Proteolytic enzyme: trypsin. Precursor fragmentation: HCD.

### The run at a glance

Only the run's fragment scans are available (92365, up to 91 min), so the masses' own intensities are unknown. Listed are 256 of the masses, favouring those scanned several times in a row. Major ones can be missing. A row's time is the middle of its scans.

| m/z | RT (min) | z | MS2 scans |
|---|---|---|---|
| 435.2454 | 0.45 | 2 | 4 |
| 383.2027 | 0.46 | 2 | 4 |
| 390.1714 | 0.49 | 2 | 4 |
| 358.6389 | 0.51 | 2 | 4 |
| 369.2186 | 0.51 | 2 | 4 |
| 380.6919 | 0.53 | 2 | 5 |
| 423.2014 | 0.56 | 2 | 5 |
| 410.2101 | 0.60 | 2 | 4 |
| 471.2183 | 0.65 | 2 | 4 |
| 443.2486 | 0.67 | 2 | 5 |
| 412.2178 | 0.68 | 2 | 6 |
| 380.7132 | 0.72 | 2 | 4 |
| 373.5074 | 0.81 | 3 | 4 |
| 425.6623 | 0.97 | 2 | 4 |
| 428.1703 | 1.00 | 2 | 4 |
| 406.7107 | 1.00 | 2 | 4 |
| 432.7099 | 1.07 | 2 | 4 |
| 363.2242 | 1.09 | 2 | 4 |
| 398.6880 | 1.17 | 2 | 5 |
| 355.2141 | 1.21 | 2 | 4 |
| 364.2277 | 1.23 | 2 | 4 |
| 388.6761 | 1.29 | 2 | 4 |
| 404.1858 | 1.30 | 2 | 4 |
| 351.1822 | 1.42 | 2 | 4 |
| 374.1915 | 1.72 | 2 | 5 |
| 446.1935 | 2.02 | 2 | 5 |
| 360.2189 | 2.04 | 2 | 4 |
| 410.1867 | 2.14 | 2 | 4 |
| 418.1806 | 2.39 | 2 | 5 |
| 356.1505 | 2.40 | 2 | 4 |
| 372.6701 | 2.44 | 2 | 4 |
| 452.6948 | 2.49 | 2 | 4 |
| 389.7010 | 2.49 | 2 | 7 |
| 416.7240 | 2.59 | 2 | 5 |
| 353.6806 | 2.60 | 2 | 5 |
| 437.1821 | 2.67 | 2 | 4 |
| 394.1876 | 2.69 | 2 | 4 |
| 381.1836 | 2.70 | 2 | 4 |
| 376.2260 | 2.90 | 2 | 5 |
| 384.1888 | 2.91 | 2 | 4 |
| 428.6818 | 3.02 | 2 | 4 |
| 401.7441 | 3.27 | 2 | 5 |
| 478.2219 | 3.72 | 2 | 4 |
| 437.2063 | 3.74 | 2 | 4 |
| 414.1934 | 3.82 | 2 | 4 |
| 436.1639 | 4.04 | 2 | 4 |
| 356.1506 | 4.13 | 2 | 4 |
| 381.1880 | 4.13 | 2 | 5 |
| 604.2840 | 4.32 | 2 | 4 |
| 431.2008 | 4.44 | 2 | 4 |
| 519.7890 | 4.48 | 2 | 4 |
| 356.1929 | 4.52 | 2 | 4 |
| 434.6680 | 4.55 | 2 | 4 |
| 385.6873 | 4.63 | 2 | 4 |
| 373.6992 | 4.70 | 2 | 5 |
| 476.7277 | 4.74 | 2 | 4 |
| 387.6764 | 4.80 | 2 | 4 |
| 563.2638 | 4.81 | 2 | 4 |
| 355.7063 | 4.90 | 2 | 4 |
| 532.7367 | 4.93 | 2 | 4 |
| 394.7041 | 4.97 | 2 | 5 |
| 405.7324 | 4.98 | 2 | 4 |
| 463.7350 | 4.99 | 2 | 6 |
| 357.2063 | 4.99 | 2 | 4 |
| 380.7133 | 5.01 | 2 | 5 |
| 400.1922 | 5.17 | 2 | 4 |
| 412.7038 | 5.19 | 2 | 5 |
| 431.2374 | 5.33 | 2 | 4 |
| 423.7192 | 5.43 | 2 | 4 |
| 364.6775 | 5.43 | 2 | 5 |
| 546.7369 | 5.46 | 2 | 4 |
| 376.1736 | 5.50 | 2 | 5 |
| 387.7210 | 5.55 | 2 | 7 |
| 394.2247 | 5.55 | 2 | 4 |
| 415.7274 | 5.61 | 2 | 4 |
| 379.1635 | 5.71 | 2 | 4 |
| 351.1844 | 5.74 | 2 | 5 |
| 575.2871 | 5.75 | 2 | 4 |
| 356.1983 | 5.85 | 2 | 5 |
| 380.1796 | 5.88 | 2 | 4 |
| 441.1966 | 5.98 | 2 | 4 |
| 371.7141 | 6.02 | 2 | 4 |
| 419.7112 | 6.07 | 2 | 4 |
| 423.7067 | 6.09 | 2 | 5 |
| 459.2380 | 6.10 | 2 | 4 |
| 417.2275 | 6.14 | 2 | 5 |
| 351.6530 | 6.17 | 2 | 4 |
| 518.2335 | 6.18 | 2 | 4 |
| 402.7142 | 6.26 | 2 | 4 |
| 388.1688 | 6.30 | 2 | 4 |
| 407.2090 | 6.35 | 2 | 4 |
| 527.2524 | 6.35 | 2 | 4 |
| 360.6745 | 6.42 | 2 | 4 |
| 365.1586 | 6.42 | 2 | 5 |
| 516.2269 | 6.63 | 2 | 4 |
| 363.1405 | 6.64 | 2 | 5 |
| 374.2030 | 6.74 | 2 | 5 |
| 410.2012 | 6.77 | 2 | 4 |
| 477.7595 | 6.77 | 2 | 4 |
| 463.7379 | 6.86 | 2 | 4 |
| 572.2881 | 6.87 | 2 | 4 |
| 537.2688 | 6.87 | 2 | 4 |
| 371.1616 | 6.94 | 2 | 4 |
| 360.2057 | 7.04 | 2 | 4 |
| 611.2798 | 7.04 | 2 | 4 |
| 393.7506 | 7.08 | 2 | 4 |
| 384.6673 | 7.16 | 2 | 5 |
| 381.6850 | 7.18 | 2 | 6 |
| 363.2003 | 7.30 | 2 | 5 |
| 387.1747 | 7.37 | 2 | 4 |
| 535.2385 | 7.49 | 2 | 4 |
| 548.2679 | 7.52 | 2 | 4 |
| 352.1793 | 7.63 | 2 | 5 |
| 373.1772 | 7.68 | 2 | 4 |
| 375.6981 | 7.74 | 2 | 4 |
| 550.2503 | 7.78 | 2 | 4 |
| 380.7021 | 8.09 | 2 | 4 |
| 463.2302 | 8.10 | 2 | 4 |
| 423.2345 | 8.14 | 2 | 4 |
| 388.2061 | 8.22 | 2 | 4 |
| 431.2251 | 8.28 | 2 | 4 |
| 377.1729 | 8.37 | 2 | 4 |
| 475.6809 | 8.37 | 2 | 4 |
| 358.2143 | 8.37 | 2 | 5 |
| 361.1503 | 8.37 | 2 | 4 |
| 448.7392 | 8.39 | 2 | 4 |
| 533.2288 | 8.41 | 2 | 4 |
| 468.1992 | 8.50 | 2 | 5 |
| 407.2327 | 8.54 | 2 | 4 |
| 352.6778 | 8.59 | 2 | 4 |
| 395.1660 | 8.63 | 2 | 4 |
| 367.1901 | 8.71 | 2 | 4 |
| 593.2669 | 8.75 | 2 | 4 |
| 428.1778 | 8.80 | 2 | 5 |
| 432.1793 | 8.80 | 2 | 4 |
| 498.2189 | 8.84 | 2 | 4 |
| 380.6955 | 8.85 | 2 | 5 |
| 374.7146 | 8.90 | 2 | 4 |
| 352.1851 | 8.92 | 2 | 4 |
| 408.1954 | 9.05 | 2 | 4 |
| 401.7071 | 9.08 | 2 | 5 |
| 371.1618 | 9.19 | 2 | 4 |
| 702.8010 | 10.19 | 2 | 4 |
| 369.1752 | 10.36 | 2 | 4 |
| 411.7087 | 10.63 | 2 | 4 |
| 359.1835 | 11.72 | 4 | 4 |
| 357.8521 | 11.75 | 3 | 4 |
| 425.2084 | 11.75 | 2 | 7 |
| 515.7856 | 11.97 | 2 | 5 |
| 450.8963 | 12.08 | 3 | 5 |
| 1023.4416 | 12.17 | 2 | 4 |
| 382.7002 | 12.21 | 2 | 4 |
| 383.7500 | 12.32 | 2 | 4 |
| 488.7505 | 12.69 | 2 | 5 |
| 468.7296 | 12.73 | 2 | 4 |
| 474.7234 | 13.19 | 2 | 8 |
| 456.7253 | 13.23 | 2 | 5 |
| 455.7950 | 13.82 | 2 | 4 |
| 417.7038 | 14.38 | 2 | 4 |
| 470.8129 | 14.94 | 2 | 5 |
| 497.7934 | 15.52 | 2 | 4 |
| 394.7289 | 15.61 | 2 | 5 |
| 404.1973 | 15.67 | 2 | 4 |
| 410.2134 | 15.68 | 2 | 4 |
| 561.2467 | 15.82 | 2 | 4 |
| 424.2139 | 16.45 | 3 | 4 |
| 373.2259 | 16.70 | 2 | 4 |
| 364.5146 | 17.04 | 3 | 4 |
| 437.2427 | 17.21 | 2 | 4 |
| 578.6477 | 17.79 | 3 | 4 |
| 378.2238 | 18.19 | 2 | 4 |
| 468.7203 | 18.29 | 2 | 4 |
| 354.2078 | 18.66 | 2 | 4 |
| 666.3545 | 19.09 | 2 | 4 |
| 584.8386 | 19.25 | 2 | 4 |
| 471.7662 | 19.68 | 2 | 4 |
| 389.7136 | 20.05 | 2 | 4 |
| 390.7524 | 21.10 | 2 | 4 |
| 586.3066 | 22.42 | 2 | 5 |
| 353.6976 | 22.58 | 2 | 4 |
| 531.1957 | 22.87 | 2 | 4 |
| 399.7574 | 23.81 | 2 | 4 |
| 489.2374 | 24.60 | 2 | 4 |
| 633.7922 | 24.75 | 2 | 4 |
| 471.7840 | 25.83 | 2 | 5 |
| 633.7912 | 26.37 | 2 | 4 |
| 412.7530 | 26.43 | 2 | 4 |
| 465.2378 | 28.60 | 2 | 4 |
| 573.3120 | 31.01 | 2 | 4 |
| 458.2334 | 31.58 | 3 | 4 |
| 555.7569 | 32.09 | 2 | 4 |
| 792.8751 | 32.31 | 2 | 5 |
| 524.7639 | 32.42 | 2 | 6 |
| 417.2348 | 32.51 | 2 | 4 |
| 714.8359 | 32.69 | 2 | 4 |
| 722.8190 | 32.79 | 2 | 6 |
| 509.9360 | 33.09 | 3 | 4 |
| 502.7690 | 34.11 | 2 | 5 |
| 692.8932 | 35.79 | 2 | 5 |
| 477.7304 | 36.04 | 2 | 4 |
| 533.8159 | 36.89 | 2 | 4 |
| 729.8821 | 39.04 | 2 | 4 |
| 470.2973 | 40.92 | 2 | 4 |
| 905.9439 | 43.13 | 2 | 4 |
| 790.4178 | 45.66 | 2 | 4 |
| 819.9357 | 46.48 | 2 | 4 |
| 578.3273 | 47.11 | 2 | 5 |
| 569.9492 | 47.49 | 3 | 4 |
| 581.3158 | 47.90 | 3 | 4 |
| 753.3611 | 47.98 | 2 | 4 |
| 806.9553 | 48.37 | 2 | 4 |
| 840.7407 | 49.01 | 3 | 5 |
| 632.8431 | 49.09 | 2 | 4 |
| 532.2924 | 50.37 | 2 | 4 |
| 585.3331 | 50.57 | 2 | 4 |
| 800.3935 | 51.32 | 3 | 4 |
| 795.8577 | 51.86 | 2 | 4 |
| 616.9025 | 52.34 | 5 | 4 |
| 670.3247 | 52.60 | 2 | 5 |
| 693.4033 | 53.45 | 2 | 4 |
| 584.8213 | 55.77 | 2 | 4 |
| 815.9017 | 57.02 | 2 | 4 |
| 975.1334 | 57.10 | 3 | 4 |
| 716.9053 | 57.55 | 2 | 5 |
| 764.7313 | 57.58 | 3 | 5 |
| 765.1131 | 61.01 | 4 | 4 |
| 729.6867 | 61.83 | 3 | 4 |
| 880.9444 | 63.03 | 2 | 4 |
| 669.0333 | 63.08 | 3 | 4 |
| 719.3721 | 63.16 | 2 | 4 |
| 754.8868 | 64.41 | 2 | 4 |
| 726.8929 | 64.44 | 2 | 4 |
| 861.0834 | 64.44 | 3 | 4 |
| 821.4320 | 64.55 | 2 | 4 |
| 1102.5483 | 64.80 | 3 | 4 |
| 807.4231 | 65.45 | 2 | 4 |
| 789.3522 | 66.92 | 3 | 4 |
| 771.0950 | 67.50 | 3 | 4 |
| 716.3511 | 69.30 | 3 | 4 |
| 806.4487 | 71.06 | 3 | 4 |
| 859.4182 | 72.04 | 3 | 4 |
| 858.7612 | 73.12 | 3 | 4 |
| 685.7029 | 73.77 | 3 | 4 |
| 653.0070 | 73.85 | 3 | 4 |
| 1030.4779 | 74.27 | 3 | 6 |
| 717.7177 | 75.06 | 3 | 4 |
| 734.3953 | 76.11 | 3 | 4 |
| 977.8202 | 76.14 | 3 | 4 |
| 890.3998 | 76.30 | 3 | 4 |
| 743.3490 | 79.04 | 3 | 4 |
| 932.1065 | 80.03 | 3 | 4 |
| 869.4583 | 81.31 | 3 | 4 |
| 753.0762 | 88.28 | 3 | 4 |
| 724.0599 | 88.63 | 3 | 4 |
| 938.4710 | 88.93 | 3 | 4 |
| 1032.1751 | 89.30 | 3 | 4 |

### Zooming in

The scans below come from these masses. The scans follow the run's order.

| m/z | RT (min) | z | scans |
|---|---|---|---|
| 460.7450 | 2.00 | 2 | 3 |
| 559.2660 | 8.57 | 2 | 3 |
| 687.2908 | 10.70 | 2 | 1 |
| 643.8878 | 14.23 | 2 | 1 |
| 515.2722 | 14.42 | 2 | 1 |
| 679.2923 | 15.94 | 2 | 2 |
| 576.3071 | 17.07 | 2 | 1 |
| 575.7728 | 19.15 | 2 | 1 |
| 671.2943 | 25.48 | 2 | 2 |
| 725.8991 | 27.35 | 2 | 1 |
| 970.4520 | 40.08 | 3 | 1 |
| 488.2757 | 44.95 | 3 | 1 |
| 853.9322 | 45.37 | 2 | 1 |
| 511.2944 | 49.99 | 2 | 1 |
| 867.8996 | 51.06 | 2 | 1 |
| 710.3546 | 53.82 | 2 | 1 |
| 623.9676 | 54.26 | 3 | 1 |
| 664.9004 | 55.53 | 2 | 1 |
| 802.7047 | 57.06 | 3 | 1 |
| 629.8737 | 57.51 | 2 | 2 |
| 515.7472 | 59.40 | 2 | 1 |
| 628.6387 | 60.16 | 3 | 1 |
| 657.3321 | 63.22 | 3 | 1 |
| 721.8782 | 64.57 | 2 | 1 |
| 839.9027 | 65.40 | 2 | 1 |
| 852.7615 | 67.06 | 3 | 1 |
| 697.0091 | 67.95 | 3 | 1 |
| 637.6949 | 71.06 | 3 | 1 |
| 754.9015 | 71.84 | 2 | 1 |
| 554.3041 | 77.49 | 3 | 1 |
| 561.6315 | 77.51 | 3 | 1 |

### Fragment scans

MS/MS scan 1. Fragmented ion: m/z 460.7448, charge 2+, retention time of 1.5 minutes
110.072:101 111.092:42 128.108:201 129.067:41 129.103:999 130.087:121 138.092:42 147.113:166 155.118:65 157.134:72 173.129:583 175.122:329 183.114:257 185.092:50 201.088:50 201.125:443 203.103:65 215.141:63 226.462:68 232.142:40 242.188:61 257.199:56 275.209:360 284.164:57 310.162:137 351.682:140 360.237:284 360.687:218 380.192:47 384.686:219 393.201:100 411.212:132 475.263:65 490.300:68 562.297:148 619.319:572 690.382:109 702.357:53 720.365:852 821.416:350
Assigned peaks: {"y1 +R": 175.12, "y3 +GK": 360.24, "y4 +D": 475.26, "y5 +S": 562.30, "y6 +G": 619.32, "y6(2+)": 310.16, "y7 +T": 720.37, "y7(2+)": 360.69, "y8 +T": 821.42, "y8(2+)": 411.21, "b2 +VT": 201.13, "y7-18": 702.36, "y7-18(2+)": 351.68, "b2-18": 183.11, "b3-18": 284.16, "a2": 173.13, "int(TT-18)": 185.09, "int(TT)": 203.10}
Top candidate: VTTGSDGKR
Reliability: 99%

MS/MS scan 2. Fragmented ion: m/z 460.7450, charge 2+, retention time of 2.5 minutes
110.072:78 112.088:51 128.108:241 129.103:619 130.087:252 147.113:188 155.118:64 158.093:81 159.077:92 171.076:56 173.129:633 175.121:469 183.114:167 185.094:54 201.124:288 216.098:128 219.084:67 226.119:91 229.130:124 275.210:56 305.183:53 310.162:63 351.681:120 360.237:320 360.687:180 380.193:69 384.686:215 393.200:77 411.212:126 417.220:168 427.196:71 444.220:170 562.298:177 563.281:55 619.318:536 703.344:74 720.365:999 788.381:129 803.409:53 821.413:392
Same precursor as scan 1. The peaks in common include scan 1's y3, y5, y6, y6(2+), y7, y7(2+), y8 and y8(2+).
Assigned peaks: {"y1 +R": 175.12, "y3 +GK": 360.24, "y5 +SD": 562.30, "y6 +G": 619.32, "y6(2+)": 310.16, "y7 +T": 720.37, "y7(2+)": 360.69, "y8 +T": 821.41, "y8(2+)": 411.21, "b2 +VT": 201.12, "y1-17": 158.09, "y4-18(2+)": 229.13, "y7-17": 703.34, "y7-18(2+)": 351.68, "y8-18": 803.41, "b2-18": 183.11, "a2": 173.13, "int(TG)": 159.08, "Imm-R-17": 112.09}
Top candidate: VTTGSDGKR
Reliability: 99%

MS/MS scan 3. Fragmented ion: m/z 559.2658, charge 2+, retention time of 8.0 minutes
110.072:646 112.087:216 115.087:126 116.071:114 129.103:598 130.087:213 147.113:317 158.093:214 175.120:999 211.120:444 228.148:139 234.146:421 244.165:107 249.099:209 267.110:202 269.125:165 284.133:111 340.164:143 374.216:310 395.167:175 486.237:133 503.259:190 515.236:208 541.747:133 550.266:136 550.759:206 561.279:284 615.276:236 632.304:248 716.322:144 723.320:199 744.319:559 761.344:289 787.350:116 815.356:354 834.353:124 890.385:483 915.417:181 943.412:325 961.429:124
Assigned peaks: {"y1 +R": 175.12, "y3 +AQ": 374.22, "y4 +E": 503.26, "y5 +E": 632.30, "y6 +E": 761.34, "y7 +E": 890.39, "b2 +AR": 228.15, "b4 +EE": 486.24, "b5 +E": 615.28, "b6 +E": 744.32, "b7 +A": 815.36, "b8 +Q": 943.41, "y1-17": 158.09, "y8-17(2+)": 515.24, "b2-17": 211.12, "b3-17": 340.16, "a6": 716.32, "a8": 915.42, "p-18(2+)": 550.27, "p-17(2+)": 550.76, "Imm-R-17": 112.09}
Top candidate: AREEEEAQR
Reliability: 99%

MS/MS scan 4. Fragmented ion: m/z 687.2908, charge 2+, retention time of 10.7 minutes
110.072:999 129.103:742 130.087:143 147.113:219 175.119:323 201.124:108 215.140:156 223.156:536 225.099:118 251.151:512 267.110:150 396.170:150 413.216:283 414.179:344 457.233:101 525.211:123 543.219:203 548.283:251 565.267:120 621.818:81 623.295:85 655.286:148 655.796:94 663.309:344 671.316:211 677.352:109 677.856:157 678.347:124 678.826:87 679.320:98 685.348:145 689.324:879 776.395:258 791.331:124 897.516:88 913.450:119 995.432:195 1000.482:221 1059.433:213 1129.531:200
Assigned peaks: {"y1 +K": 147.11, "b2 +HL": 251.15, "y1-18": 129.10, "y1-17": 130.09, "y9-64": 1059.43, "a2": 223.16, "p-64(2+)": 655.29, "Imm-H": 110.07}
Top candidate: HLSM[Oxidation]YDEM[Oxidation]TSK
Reliability: 60%

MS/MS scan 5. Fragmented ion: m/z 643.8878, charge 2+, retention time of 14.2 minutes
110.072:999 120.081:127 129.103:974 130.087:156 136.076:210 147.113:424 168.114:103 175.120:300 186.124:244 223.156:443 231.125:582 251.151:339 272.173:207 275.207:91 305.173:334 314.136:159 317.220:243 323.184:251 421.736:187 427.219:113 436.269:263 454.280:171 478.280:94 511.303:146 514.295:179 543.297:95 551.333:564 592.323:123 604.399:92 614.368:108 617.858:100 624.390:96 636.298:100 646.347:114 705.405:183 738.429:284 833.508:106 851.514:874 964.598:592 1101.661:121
Assigned peaks: {"y1 +K": 147.11, "y3 +GI": 317.22, "y4 +H": 454.28, "y5 +G": 511.30, "y6 +L": 624.39, "y7 +N": 738.43, "y8 +L": 851.51, "y9 +I": 964.60, "y10 +H": 1101.66, "y10(2+)": 551.33, "b2 +GK": 186.12, "b3 +H": 323.18, "b4 +I": 436.27, "b8": 833.51, "b10(2+) +HG": 514.30, "y1-18": 129.10, "y1-17": 130.09, "b2-18": 168.11, "b3-18": 305.17, "int(HI-28)": 223.16, "int(HI)": 251.15, "int(HILN)": 478.28, "Imm-H": 110.07}
Top candidate: GKHILNLGHGIK
Reliability: 99%

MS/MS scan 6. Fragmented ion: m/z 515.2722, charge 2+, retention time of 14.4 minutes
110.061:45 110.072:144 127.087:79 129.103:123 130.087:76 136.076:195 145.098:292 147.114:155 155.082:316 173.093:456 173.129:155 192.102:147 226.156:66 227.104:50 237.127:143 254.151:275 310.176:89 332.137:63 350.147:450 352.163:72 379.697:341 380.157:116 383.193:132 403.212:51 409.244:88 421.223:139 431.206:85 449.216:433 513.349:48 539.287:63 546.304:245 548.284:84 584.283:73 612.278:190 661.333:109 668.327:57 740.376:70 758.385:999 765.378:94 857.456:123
Assigned peaks: {"y1 +K": 147.11, "y2 +Y": 310.18, "y3 +V": 409.24, "y4 +H": 546.30, "y5 +D": 661.33, "y6 +P": 758.39, "y6(2+)": 379.70, "y7 +V": 857.46, "b2 +AT": 173.09, "y1-18": 129.10, "y1-17": 130.09, "y6-18": 740.38, "b2-18": 155.08, "b3-18": 254.15, "a2": 145.10, "int(PDH)": 350.15, "int(DHV)": 352.16, "int(VPDH)": 449.22, "int(PDHVY)": 612.28, "Imm-H": 110.07, "Imm-Y": 136.08}
Top candidate: ATVPDHVYK
Reliability: 99%

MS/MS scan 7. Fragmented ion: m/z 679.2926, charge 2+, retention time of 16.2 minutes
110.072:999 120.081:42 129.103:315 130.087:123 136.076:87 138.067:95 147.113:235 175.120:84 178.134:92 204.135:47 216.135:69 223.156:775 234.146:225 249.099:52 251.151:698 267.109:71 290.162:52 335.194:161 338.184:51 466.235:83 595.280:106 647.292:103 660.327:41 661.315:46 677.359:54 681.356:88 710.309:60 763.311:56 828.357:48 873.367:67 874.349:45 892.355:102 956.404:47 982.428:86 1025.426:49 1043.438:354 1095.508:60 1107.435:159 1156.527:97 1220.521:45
Assigned peaks: {"y1 +K": 147.11, "y2 +S": 234.15, "y3 +T": 335.19, "y4 +M": 466.24, "y5 +E": 595.28, "y6 +D": 710.31, "y7 +Y": 873.37, "y9 +SM[Oxidation]": 1107.44, "y10 +L": 1220.52, "b2 +HL": 251.15, "b3 +S": 338.18, "b6 +M[Oxidation]YD": 763.31, "b7 +E": 892.36, "y1-18": 129.10, "y1-17": 130.09, "y2-18": 216.14, "y8-64": 956.40, "y9-64": 1043.44, "y10-64": 1156.53, "b7-64": 828.36, "b7-18": 874.35, "a2": 223.16, "p-64(2+)": 647.29, "Imm-H": 110.07, "Imm-Y": 136.08}
Top candidate: HLSM[Oxidation]YDEMTSK
Reliability: 99%

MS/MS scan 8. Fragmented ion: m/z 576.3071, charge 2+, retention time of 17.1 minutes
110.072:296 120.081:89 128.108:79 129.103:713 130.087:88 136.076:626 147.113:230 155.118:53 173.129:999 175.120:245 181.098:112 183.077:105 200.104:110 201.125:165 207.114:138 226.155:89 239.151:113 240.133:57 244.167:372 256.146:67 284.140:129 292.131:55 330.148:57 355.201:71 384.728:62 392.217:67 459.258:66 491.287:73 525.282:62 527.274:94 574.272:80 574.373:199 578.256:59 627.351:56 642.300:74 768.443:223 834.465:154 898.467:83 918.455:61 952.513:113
Assigned peaks: {"y1 +K": 147.11, "y4 +ASS": 392.22, "y5 +V": 491.29, "y9": 952.51, "b2 +AQ": 200.10, "y1-18": 129.10, "y1-17": 130.09, "b2-17": 183.08, "Imm-Y": 136.08}
Top candidate: AQGQYIVASSK
Reliability: 99%

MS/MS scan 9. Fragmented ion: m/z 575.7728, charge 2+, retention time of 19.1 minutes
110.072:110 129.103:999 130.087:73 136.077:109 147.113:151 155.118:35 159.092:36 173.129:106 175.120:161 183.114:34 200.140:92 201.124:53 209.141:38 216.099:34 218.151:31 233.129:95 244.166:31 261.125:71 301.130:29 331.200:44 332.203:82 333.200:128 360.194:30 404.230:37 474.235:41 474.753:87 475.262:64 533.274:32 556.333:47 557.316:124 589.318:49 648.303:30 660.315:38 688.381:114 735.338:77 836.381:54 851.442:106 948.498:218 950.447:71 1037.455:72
Assigned peaks: {"y1 +K": 147.11, "y3 +AW": 404.23, "y4 +E": 533.27, "y5 +D": 648.30, "y6 +S": 735.34, "y7 +T": 836.38, "y9 +SN": 1037.46, "b2 +LS": 201.12, "y1-18": 129.10, "y1-17": 130.09, "b2-18": 183.11, "a2": 173.13, "Imm-W": 159.09}
Top candidate: LSNTSDEAWK
Reliability: 99%

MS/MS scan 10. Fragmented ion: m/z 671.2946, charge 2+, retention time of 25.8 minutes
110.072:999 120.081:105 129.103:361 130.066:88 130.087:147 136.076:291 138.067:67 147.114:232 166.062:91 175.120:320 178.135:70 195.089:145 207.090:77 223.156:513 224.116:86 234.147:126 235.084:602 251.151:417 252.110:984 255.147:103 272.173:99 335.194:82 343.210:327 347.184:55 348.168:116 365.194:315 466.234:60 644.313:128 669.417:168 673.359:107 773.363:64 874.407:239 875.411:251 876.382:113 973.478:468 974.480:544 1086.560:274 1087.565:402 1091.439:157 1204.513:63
Relative to scan 7, the neutral mass is about 16.00 Da lighter. Shared peaks include scan 7's b2, y1, y2, y3 and y4. Shifted by that mass: that scan's y9 to 1091.44, y10 to 1204.51.
Assigned peaks: {"y1 +K": 147.11, "y2 +S": 234.15, "y3 +T": 335.19, "y4 +M": 466.23, "y9": 1091.44, "y10 +L": 1204.51, "b2 +HL": 251.15, "y1-18": 129.10, "y1-17": 130.09, "a2": 223.16, "Imm-H": 110.07, "Imm-Y": 136.08}
Top candidate: HLSMYDEMTSK
Reliability: 99%

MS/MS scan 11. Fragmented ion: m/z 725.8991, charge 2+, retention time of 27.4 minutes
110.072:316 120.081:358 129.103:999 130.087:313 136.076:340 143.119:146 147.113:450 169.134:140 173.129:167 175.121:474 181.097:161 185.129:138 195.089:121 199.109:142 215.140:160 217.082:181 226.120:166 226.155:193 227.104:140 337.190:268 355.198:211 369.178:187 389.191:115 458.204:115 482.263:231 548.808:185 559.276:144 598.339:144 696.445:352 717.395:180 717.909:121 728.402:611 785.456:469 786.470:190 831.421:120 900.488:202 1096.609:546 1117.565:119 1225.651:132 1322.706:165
Assigned peaks: {"y1 +R": 175.12, "y7": 785.46, "y8 +D": 900.49, "y10 +PV": 1096.61, "y10(2+)": 548.81, "y11 +E": 1225.65, "y12 +P": 1322.71, "b2 +KP": 226.16, "b3 +E": 355.20, "b3-18": 337.19, "p-17(2+)": 717.40, "int(PVDG)": 369.18}
Top candidate: KPEPVDGPLLTER
Reliability: 99%

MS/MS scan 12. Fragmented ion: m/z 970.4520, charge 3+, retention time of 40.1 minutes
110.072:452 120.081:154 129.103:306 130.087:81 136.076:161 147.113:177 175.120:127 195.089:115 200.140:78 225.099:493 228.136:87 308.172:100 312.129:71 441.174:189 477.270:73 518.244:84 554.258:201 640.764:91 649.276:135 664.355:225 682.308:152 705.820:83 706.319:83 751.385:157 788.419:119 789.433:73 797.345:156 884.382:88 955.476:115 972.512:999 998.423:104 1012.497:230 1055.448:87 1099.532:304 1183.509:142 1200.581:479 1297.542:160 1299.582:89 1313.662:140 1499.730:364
Assigned peaks: nothing assigned
Top candidate: unassigned

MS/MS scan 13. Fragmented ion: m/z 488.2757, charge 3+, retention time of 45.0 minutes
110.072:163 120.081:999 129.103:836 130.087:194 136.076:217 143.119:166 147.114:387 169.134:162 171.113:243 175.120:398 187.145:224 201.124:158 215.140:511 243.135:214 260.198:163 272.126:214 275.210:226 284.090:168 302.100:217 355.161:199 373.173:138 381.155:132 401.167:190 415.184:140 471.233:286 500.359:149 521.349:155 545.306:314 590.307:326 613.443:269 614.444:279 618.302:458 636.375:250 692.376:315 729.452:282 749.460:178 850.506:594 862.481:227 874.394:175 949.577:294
Assigned peaks: {"y1 +K": 147.11, "y2 +K": 275.21, "y4 +FV": 521.35, "y5 +D": 636.38, "y6 +L": 749.46, "y7 +T": 850.51, "y8 +V": 949.58, "b2 +IE": 243.14, "b4 +GD": 415.18, "y1-18": 129.10, "y1-17": 130.09, "a2": 215.14, "int(GDV)": 272.13, "int(EGD-18)": 284.09, "int(EGD)": 302.10, "int(EGDV)": 401.17, "Imm-F": 120.08}
Top candidate: IEGDVVTLDFVKK
Reliability: 99%

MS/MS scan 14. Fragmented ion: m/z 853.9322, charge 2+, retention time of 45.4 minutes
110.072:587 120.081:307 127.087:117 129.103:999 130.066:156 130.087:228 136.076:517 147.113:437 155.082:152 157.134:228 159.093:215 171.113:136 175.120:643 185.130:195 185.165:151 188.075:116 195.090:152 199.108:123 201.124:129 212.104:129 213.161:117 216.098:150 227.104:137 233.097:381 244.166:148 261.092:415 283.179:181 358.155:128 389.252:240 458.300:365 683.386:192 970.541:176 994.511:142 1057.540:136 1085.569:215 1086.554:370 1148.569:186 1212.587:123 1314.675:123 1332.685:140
Assigned peaks: {"y1 +R": 175.12, "y8": 994.51, "y10 +AM[Oxidation]": 1212.59, "b2 +GP": 155.08, "b3 +G": 212.10, "y10-64": 1148.57, "a2": 127.09, "Imm-Y": 136.08}
Top candidate: GPGVALAM[Oxidation]YNVDQSIR
Reliability: 90%

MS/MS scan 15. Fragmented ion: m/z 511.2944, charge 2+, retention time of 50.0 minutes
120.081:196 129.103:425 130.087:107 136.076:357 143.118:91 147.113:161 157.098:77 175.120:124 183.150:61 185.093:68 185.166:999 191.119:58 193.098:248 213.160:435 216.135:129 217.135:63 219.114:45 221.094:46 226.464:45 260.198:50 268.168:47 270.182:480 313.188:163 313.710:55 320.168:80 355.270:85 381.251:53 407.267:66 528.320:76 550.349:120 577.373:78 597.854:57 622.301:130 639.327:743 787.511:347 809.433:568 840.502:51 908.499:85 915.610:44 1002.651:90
Assigned peaks: {"y1 +R": 175.12, "y5": 639.33, "y5(2+)": 320.17, "y7 +GI": 809.43, "y8 +V": 908.50, "b2 +IV": 213.16, "b3 +G": 270.18, "y5-17": 622.30, "a2": 185.17, "int(VG-28)": 129.10, "int(VG)": 157.10, "int(GY-28)": 193.10, "int(GY)": 221.09, "int(GIP)": 268.17, "Imm-F": 120.08, "Imm-Y": 136.08}
Top candidate: IVGIPFGYR
Reliability: 98%
Further peaks fit a co-eluting peptide: VLGYPSKPIGLFIK, charge 3, m/z 511.31; its peaks: y1 147.11, y2 260.20, y3 407.27, y5 577.37, y7 787.51, y8 915.61

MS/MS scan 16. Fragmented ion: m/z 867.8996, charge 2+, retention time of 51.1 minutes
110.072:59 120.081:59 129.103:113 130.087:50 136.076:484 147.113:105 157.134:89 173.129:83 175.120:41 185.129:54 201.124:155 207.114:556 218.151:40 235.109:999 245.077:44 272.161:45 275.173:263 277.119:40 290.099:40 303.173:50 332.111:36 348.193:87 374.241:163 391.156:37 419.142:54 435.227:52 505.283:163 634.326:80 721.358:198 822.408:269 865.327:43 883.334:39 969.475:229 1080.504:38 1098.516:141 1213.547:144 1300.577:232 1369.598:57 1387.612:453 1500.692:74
Assigned peaks: {"y1 +K": 147.11, "y2 +A": 218.15, "y3 +G": 275.17, "y4 +V": 374.24, "y5 +M": 505.28, "y6 +E": 634.33, "y7 +S": 721.36, "y8 +T": 822.41, "y9 +F": 969.48, "y10 +E": 1098.52, "y11 +D": 1213.55, "y12 +S": 1300.58, "y13 +S": 1387.61, "y14 +I": 1500.69, "b2 +YA": 235.11, "b3 +I": 348.19, "b4 +S": 435.23, "y1-18": 129.10, "y1-17": 130.09, "y2-17": 201.12, "y10-18": 1080.50, "y13-18": 1369.60, "a2": 207.11, "int(AI-28)": 157.13, "int(AI)": 185.13, "int(DE)": 245.08, "int(AIS)": 272.16, "int(EF)": 277.12, "int(SSD)": 290.10, "int(SDE)": 332.11, "int(SSDE)": 419.14, "Imm-F": 120.08, "Imm-Y": 136.08}
Top candidate: YAISSDEFTSEMVGAK
Reliability: 99%

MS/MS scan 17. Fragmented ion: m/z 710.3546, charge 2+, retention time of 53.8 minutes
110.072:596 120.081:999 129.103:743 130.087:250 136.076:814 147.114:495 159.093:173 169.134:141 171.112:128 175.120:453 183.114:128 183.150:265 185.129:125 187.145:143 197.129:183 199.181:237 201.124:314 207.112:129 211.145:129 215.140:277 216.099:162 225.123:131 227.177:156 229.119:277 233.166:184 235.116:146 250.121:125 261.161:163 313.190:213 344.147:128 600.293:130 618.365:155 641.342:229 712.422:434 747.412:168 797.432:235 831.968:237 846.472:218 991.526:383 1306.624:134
Assigned peaks: {"y1 +K": 147.11, "y5": 618.37, "y6 +E": 747.41, "y7 +V": 846.47, "y11": 1306.62, "b2 +ID": 229.12, "b3 +D": 344.15, "y1-18": 129.10, "y1-17": 130.09, "a2": 201.12, "Imm-W": 159.09}
Top candidate: IDDTEVESWVVK
Reliability: 99%

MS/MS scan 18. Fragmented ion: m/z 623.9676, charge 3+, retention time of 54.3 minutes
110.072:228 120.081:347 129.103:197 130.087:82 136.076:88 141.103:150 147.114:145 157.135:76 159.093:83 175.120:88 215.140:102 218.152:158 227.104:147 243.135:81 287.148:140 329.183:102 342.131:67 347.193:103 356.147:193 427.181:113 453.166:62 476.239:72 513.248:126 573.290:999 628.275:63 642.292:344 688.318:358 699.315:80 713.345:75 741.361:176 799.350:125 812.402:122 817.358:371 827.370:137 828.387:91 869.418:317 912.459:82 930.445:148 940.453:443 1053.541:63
Assigned peaks: {"y1 +K": 147.11, "y2 +A": 218.15, "y3 +E": 347.19, "y4 +E": 476.24, "y5 +P": 573.29, "y5(2+)": 287.15, "y6 +D": 688.32, "y7 +E": 817.36, "y8 +L": 930.45, "b4": 513.25, "b5 +E": 642.29, "b6 +V": 741.36, "b7 +A": 812.40, "b8 +G": 869.42, "b9 +A": 940.45, "b10 +L": 1053.54, "y1-18": 129.10, "y1-17": 130.09, "y3-18": 329.18, "y7-18": 799.35, "a9": 912.46, "int(LE-28)": 215.14, "int(PE)": 227.10, "int(LE)": 243.14, "int(EDP)": 342.13, "int(PEE)": 356.15, "int(PEEA)": 427.18, "Imm-H": 110.07, "Imm-F": 120.08}
Top candidate: IDFHEVAGALEDPEEAK
Reliability: 99%

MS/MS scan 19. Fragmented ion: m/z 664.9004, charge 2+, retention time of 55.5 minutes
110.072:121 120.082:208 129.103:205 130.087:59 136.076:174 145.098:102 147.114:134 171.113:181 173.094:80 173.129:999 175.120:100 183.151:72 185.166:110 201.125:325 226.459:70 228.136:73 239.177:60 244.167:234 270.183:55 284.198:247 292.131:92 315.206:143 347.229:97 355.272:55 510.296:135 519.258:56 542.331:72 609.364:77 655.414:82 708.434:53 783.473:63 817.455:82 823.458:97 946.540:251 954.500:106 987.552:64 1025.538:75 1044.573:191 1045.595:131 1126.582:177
Assigned peaks: {"y1 +K": 147.11, "y2 +P": 244.17, "y3 +A": 315.21, "y5 +NI": 542.33, "y6 +I": 655.41, "y7 +Q": 783.47, "y8 +Y": 946.54, "b2 +IG": 171.11, "b3 +L": 284.20, "y1-18": 129.10, "y1-17": 130.09, "int(GLV)": 270.18, "int(YQIN)": 519.26, "Imm-Y": 136.08}
Top candidate: IGLVYQINIAPK
Reliability: 99%
Further peaks fit a co-eluting peptide: TVTAMDVVYSLK, charge 2, m/z 663.85; its peaks: b2 201.13, y3 347.23, y4 510.30, y5 609.36, y6 708.43, y7 823.46, y8 954.50, y9 1025.54, y10 1126.58

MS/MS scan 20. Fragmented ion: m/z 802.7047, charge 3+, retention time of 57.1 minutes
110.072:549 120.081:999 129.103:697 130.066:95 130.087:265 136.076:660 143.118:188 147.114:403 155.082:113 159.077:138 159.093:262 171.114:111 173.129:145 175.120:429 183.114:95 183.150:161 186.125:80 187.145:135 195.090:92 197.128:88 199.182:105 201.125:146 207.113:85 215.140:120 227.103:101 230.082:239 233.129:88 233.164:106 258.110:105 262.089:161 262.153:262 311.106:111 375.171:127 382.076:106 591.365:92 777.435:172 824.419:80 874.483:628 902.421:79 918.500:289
Assigned peaks: {"y1 +R": 175.12, "y2 +S": 262.15, "y7": 824.42, "b2 +SA": 159.08, "Imm-H": 110.07, "Imm-Y": 136.08}
Top candidate: SAGQLEQEIEDMGGHLNAYTSR
Reliability: 60%

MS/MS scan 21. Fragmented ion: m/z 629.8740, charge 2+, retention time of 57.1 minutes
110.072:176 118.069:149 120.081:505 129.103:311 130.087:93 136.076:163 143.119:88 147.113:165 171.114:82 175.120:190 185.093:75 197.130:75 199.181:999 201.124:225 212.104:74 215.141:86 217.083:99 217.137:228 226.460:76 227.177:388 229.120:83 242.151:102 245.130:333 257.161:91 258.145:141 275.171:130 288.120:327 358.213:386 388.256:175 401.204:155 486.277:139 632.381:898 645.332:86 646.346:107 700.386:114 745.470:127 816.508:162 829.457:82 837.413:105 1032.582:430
Assigned peaks: {"y1 +K": 147.11, "y2 +Q": 275.17, "y3 +I": 388.26, "y5 +PF": 632.38, "y6 +L": 745.47, "y7 +A": 816.51, "y9 +SE": 1032.58, "b2 +IL": 227.18, "y1-18": 129.10, "y1-17": 130.09, "y2-18": 257.16, "y2-17": 258.15, "a2": 199.18, "int(LS)": 201.12, "int(SE)": 217.08, "int(IQ)": 242.15, "int(PF)": 245.13, "int(SEA)": 288.12, "int(LPF)": 358.21, "int(LSEA)": 401.20, "int(PFIQ)": 486.28, "Imm-F": 120.08}
Top candidate: ILSEALPFIQK
Reliability: 99%

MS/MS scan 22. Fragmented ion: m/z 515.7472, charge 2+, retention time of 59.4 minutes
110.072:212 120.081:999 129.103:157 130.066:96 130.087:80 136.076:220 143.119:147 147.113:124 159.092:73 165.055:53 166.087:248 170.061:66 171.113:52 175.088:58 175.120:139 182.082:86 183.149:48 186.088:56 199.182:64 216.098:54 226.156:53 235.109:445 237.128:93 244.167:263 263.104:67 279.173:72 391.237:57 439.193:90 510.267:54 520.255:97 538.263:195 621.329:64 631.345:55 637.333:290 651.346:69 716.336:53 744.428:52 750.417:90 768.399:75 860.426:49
Assigned peaks: {"y1 +K": 147.11, "y2 +P": 244.17, "y3 +F": 391.24, "y5 +TE": 621.33, "y6 +F": 768.40, "b2 +DF": 263.10, "y1-18": 129.10, "y1-17": 130.09, "y2-18": 226.16, "a2": 235.11, "Imm-F": 120.08}
Top candidate: DFFTEFPK
Reliability: 98%
Further peaks fit a co-eluting peptide: VHDSVVLIF, charge 2, m/z 514.79; its peaks: y1 166.09, y2 279.17, b4 439.19, b5 538.26, b6 637.33, b7 750.42

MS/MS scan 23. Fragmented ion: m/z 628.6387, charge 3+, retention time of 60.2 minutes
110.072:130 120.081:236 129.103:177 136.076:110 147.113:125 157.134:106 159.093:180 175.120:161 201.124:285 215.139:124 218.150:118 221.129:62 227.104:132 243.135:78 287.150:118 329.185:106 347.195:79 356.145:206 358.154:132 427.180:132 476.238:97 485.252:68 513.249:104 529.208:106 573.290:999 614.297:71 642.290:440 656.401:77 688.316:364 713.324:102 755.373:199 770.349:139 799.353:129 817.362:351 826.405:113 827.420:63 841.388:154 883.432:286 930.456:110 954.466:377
Assigned peaks: {"y1 +K": 147.11, "y2 +A": 218.15, "y3 +E": 347.20, "y4 +E": 476.24, "y5 +P": 573.29, "y5(2+)": 287.15, "y6 +D": 688.32, "y7 +E": 817.36, "y8 +L": 930.46, "b2 +ID[Methyl]": 243.14, "b6": 755.37, "b7 +A": 826.41, "b8 +G": 883.43, "b9 +A": 954.47, "y1-18": 129.10, "y2-17": 201.12, "y3-18": 329.19, "y7-18": 799.35, "a2": 215.14, "int(PE)": 227.10, "int(PEE)": 356.15, "int(PEEA)": 427.18, "int(FHEV)": 513.25, "Imm-H": 110.07, "Imm-F": 120.08}
Top candidate: ID[Methyl]FHEVAGALEDPEEAK
Reliability: 50%
Alternatives: IDFHE[Methyl]VAGALEDPEEAK (20%)
The peaks do not settle the modification site.

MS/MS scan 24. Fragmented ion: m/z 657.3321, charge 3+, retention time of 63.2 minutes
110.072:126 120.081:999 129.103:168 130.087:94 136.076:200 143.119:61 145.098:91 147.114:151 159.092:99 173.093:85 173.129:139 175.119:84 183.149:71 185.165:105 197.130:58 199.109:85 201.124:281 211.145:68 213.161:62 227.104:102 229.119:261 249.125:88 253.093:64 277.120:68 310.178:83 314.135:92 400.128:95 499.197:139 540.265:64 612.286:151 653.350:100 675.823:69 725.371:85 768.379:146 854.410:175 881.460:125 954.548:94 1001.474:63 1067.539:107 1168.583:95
Assigned peaks: {"y1 +R": 175.12, "y4 +NHN": 540.27, "y5 +L": 653.35, "y6 +D": 768.38, "y7 +L": 881.46, "y8 +W": 1067.54, "y9 +T": 1168.58, "b2 +VE": 229.12, "a2": 201.12, "int(PE-28)": 199.11, "int(PE)": 227.10, "int(EF-28)": 249.13, "int(EF)": 277.12, "int(PES)": 314.14, "Imm-H": 110.07, "Imm-F": 120.08, "Imm-W": 159.09}
Top candidate: VEFPESLTWLDLNHNR
Reliability: 99%

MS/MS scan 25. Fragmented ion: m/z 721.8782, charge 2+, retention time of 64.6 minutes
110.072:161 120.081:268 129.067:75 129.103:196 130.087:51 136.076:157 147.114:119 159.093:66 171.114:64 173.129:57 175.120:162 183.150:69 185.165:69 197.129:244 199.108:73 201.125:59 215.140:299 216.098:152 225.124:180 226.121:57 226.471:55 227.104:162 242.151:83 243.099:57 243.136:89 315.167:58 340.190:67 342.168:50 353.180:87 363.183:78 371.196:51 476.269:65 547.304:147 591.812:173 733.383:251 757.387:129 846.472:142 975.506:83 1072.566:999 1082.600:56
Assigned peaks: {"y1 +R": 175.12, "y3 +GM": 363.18, "y4 +L": 476.27, "y5 +A": 547.30, "y6 +W": 733.38, "y7 +I": 846.47, "y8 +E": 975.51, "y9 +P": 1072.57, "b2 +EL": 243.14, "b3 +Q": 371.20, "y10-18(2+)": 591.81, "b2-18": 225.12, "b3-18": 353.18, "a2": 215.14, "int(LG)": 171.11, "int(PE-28)": 199.11, "int(QP)": 226.12, "int(PE)": 227.10, "int(LQ)": 242.15, "int(PEI)": 340.19, "Imm-W": 159.09}
Top candidate: ELQPEIWALGMR
Reliability: 99%

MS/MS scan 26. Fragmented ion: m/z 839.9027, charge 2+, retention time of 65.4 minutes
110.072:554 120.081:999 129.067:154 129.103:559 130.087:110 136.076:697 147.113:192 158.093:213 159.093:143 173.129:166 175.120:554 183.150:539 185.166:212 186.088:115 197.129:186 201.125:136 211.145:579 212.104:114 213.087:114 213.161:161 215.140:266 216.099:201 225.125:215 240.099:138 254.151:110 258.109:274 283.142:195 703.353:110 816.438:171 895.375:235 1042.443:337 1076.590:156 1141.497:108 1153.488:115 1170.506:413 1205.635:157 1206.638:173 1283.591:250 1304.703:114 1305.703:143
Assigned peaks: {"y1 +R": 175.12, "y8": 895.38, "y9 +F": 1042.44, "y10 +Q": 1170.51, "y11 +I": 1283.59, "b2 +NA": 186.09, "b3 +P": 283.14, "y10-17": 1153.49, "a2": 158.09, "Imm-F": 120.08, "Imm-W": 159.09}
Top candidate: NAPLIQFSSWMGGDR
Reliability: 99%

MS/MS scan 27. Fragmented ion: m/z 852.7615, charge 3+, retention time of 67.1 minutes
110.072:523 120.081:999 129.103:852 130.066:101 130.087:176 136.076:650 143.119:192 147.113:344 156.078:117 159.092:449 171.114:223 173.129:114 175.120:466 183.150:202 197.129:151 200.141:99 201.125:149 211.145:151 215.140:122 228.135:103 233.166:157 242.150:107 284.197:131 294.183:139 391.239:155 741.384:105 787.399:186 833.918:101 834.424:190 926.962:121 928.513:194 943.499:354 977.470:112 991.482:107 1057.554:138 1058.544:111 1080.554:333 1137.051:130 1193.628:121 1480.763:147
Assigned peaks: {"y1 +R": 175.12, "y8": 787.40, "y10 +GV": 943.50, "y11 +H": 1080.55, "y12 +L": 1193.63, "y15 +SEA": 1480.76, "y16(2+) +W": 833.92, "y17(2+) +W": 926.96, "y18(2+) +E": 991.48, "y21(2+) +AGY": 1137.05, "b2 +LG": 171.11, "b3 +I": 284.20, "b18-17(2+)": 977.47, "a2": 143.12, "int(GIA)": 242.15, "Imm-H": 110.07, "Imm-Y": 136.08, "Imm-W": 159.09, "y16(2+) iso1": 834.42}
Top candidate: LGIAGYEWWSEALHGVSNTGPGVR
Reliability: 90%

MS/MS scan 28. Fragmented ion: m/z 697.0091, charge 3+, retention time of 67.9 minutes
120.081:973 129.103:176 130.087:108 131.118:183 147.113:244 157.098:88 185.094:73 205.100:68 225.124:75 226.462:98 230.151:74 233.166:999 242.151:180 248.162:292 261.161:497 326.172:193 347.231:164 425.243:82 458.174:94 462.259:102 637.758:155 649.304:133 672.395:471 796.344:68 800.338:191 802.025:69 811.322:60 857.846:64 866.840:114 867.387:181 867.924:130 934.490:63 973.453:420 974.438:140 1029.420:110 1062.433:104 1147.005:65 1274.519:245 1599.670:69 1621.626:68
Assigned peaks: {"y1 +K": 147.11, "b2 +SP": 185.09, "b6": 649.30, "b11": 1274.52, "y1-18": 129.10, "y1-17": 130.09, "a2": 157.10}
Top candidate: SPMGYIYEAM[Oxidation]DRAKEAIK
Reliability: 55%

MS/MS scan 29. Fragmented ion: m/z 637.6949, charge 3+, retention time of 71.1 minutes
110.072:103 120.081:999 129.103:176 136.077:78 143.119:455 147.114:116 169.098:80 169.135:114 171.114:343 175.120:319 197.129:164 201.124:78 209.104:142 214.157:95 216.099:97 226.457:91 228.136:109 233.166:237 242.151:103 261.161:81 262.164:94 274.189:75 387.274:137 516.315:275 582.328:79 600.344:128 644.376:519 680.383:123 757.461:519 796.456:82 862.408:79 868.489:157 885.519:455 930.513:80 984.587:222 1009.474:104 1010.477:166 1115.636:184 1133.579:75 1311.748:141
Assigned peaks: {"y1 +R": 175.12, "y2 +V": 274.19, "y3 +L": 387.27, "y4 +E": 516.32, "y5 +Q": 644.38, "y6 +I": 757.46, "y7 +Q": 885.52, "y8 +V": 984.59, "y9 +M": 1115.64, "y11 +PV": 1311.75, "b2 +AV": 171.11, "b6": 600.34, "b8 +PV": 796.46, "y7-17": 868.49, "b6-18": 582.33, "a2": 143.12, "int(PV-28)": 169.14, "int(PV)": 197.13, "int(QI-28)": 214.16, "int(TN)": 216.10, "int(VQ)": 228.14, "int(QI)": 242.15}
Top candidate: AVLTNTPVMVQIQELVR
Reliability: 99%

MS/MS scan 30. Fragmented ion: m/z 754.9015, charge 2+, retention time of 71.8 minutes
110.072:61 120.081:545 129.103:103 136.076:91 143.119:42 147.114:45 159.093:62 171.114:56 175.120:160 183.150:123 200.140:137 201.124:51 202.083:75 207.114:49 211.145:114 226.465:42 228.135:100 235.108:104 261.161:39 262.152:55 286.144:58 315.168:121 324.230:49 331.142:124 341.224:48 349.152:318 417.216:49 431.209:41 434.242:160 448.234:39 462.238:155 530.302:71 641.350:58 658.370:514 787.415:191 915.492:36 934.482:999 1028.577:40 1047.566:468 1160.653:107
Assigned peaks: {"y1 +R": 175.12, "y2 +S": 262.15, "y3 +W": 448.23, "y5 +PL": 658.37, "y6 +E": 787.42, "y7 +F": 934.48, "y8 +I": 1047.57, "y9 +L": 1160.65, "b2 +FS": 235.11, "b3 +N": 349.15, "b4 +L": 462.24, "y3-17": 431.21, "y5-17": 641.35, "b3-18": 331.14, "a2": 207.11, "a4": 434.24, "int(PL-28)": 183.15, "int(NL-28)": 200.14, "int(SN)": 202.08, "int(PL)": 211.15, "int(NL)": 228.14, "int(IF)": 261.16, "int(SNL)": 315.17, "Imm-F": 120.08, "Imm-W": 159.09}
Top candidate: FSNLIFEPLWSR
Reliability: 99%

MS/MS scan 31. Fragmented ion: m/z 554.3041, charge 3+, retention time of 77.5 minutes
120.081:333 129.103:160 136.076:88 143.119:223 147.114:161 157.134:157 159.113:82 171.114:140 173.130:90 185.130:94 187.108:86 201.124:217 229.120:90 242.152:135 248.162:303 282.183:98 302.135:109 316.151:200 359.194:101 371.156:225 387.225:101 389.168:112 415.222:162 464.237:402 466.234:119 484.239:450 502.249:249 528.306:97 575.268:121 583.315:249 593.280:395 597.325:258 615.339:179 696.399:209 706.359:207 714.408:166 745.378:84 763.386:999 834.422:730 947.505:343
Assigned peaks: {"y1 +K": 147.11, "y2 +T": 248.16, "y4 +SE": 464.24, "y5 +E": 593.28, "y6 +L": 706.36, "y7 +G": 763.39, "y8 +A": 834.42, "y9 +L": 947.51, "b2 +LS": 201.12, "b4 +VS": 387.23, "b5 +D": 502.25, "b6 +L": 615.34, "b7 +V": 714.41, "y1-18": 129.10, "y3-18": 359.19, "y5-18": 575.27, "y7-18": 745.38, "b3-18": 282.18, "b5-18": 484.24, "b6-18": 597.33, "b7-18": 696.40, "a2": 173.13, "int(GL-28)": 143.12, "int(LA-28)": 157.13, "int(SV-28)": 159.11, "int(GL)": 171.11, "int(LA)": 185.13, "int(SV)": 187.11, "int(DL)": 229.12, "int(LAG)": 242.15, "int(VSD)": 302.14, "int(SDL)": 316.15, "int(SVSD)": 389.17, "int(VSDL)": 415.22}
Top candidate: LSVSDLVLAGLESETK
Reliability: 99%

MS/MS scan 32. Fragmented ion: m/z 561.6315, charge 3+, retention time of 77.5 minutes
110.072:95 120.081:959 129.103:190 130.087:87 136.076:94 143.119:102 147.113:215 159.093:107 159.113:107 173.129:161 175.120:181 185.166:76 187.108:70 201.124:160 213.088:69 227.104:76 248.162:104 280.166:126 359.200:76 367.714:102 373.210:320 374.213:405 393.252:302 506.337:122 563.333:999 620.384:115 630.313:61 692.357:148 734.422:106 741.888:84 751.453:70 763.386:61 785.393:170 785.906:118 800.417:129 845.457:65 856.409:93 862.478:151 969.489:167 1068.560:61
Assigned peaks: nothing assigned
Top candidate: no peptide assigned

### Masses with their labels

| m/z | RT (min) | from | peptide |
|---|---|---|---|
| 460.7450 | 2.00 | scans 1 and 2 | VTTGSDGKR |
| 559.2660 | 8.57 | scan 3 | AREEEEAQR |
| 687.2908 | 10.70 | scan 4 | HLSM[Oxidation]YDEM[Oxidation]TSK (uncertain) |
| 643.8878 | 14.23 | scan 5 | GKHILNLGHGIK |
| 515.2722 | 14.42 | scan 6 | ATVPDHVYK |
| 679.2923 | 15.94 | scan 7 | HLSM[Oxidation]YDEMTSK |
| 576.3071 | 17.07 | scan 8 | AQGQYIVASSK |
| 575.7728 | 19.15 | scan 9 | LSNTSDEAWK |
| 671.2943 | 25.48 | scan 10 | HLSMYDEMTSK |
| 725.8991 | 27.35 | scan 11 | KPEPVDGPLLTER |
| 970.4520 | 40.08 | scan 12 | not assigned |
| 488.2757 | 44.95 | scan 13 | IEGDVVTLDFVKK |
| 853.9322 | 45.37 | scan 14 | GPGVALAM[Oxidation]YNVDQSIR |
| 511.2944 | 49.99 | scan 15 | IVGIPFGYR |
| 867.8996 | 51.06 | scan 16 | YAISSDEFTSEMVGAK |
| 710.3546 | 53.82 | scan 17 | IDDTEVESWVVK |
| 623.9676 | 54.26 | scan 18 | IDFHEVAGALEDPEEAK |
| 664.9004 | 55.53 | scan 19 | IGLVYQINIAPK |
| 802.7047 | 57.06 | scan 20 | SAGQLEQEIEDMGGHLNAYTSR (uncertain) |
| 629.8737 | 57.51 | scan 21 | ILSEALPFIQK |
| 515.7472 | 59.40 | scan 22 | DFFTEFPK |
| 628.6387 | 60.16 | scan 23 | ID[Methyl]FHEVAGALEDPEEAK (only a guess) |
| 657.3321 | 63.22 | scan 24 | VEFPESLTWLDLNHNR |
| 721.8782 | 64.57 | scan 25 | ELQPEIWALGMR |
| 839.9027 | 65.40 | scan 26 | NAPLIQFSSWMGGDR |
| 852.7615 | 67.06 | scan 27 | LGIAGYEWWSEALHGVSNTGPGVR |
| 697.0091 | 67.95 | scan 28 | SPMGYIYEAM[Oxidation]DRAKEAIK (uncertain) |
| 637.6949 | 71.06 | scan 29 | AVLTNTPVMVQIQELVR |
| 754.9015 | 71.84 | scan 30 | FSNLIFEPLWSR |
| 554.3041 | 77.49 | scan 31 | LSVSDLVLAGLESETK |
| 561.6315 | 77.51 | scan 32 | not assigned |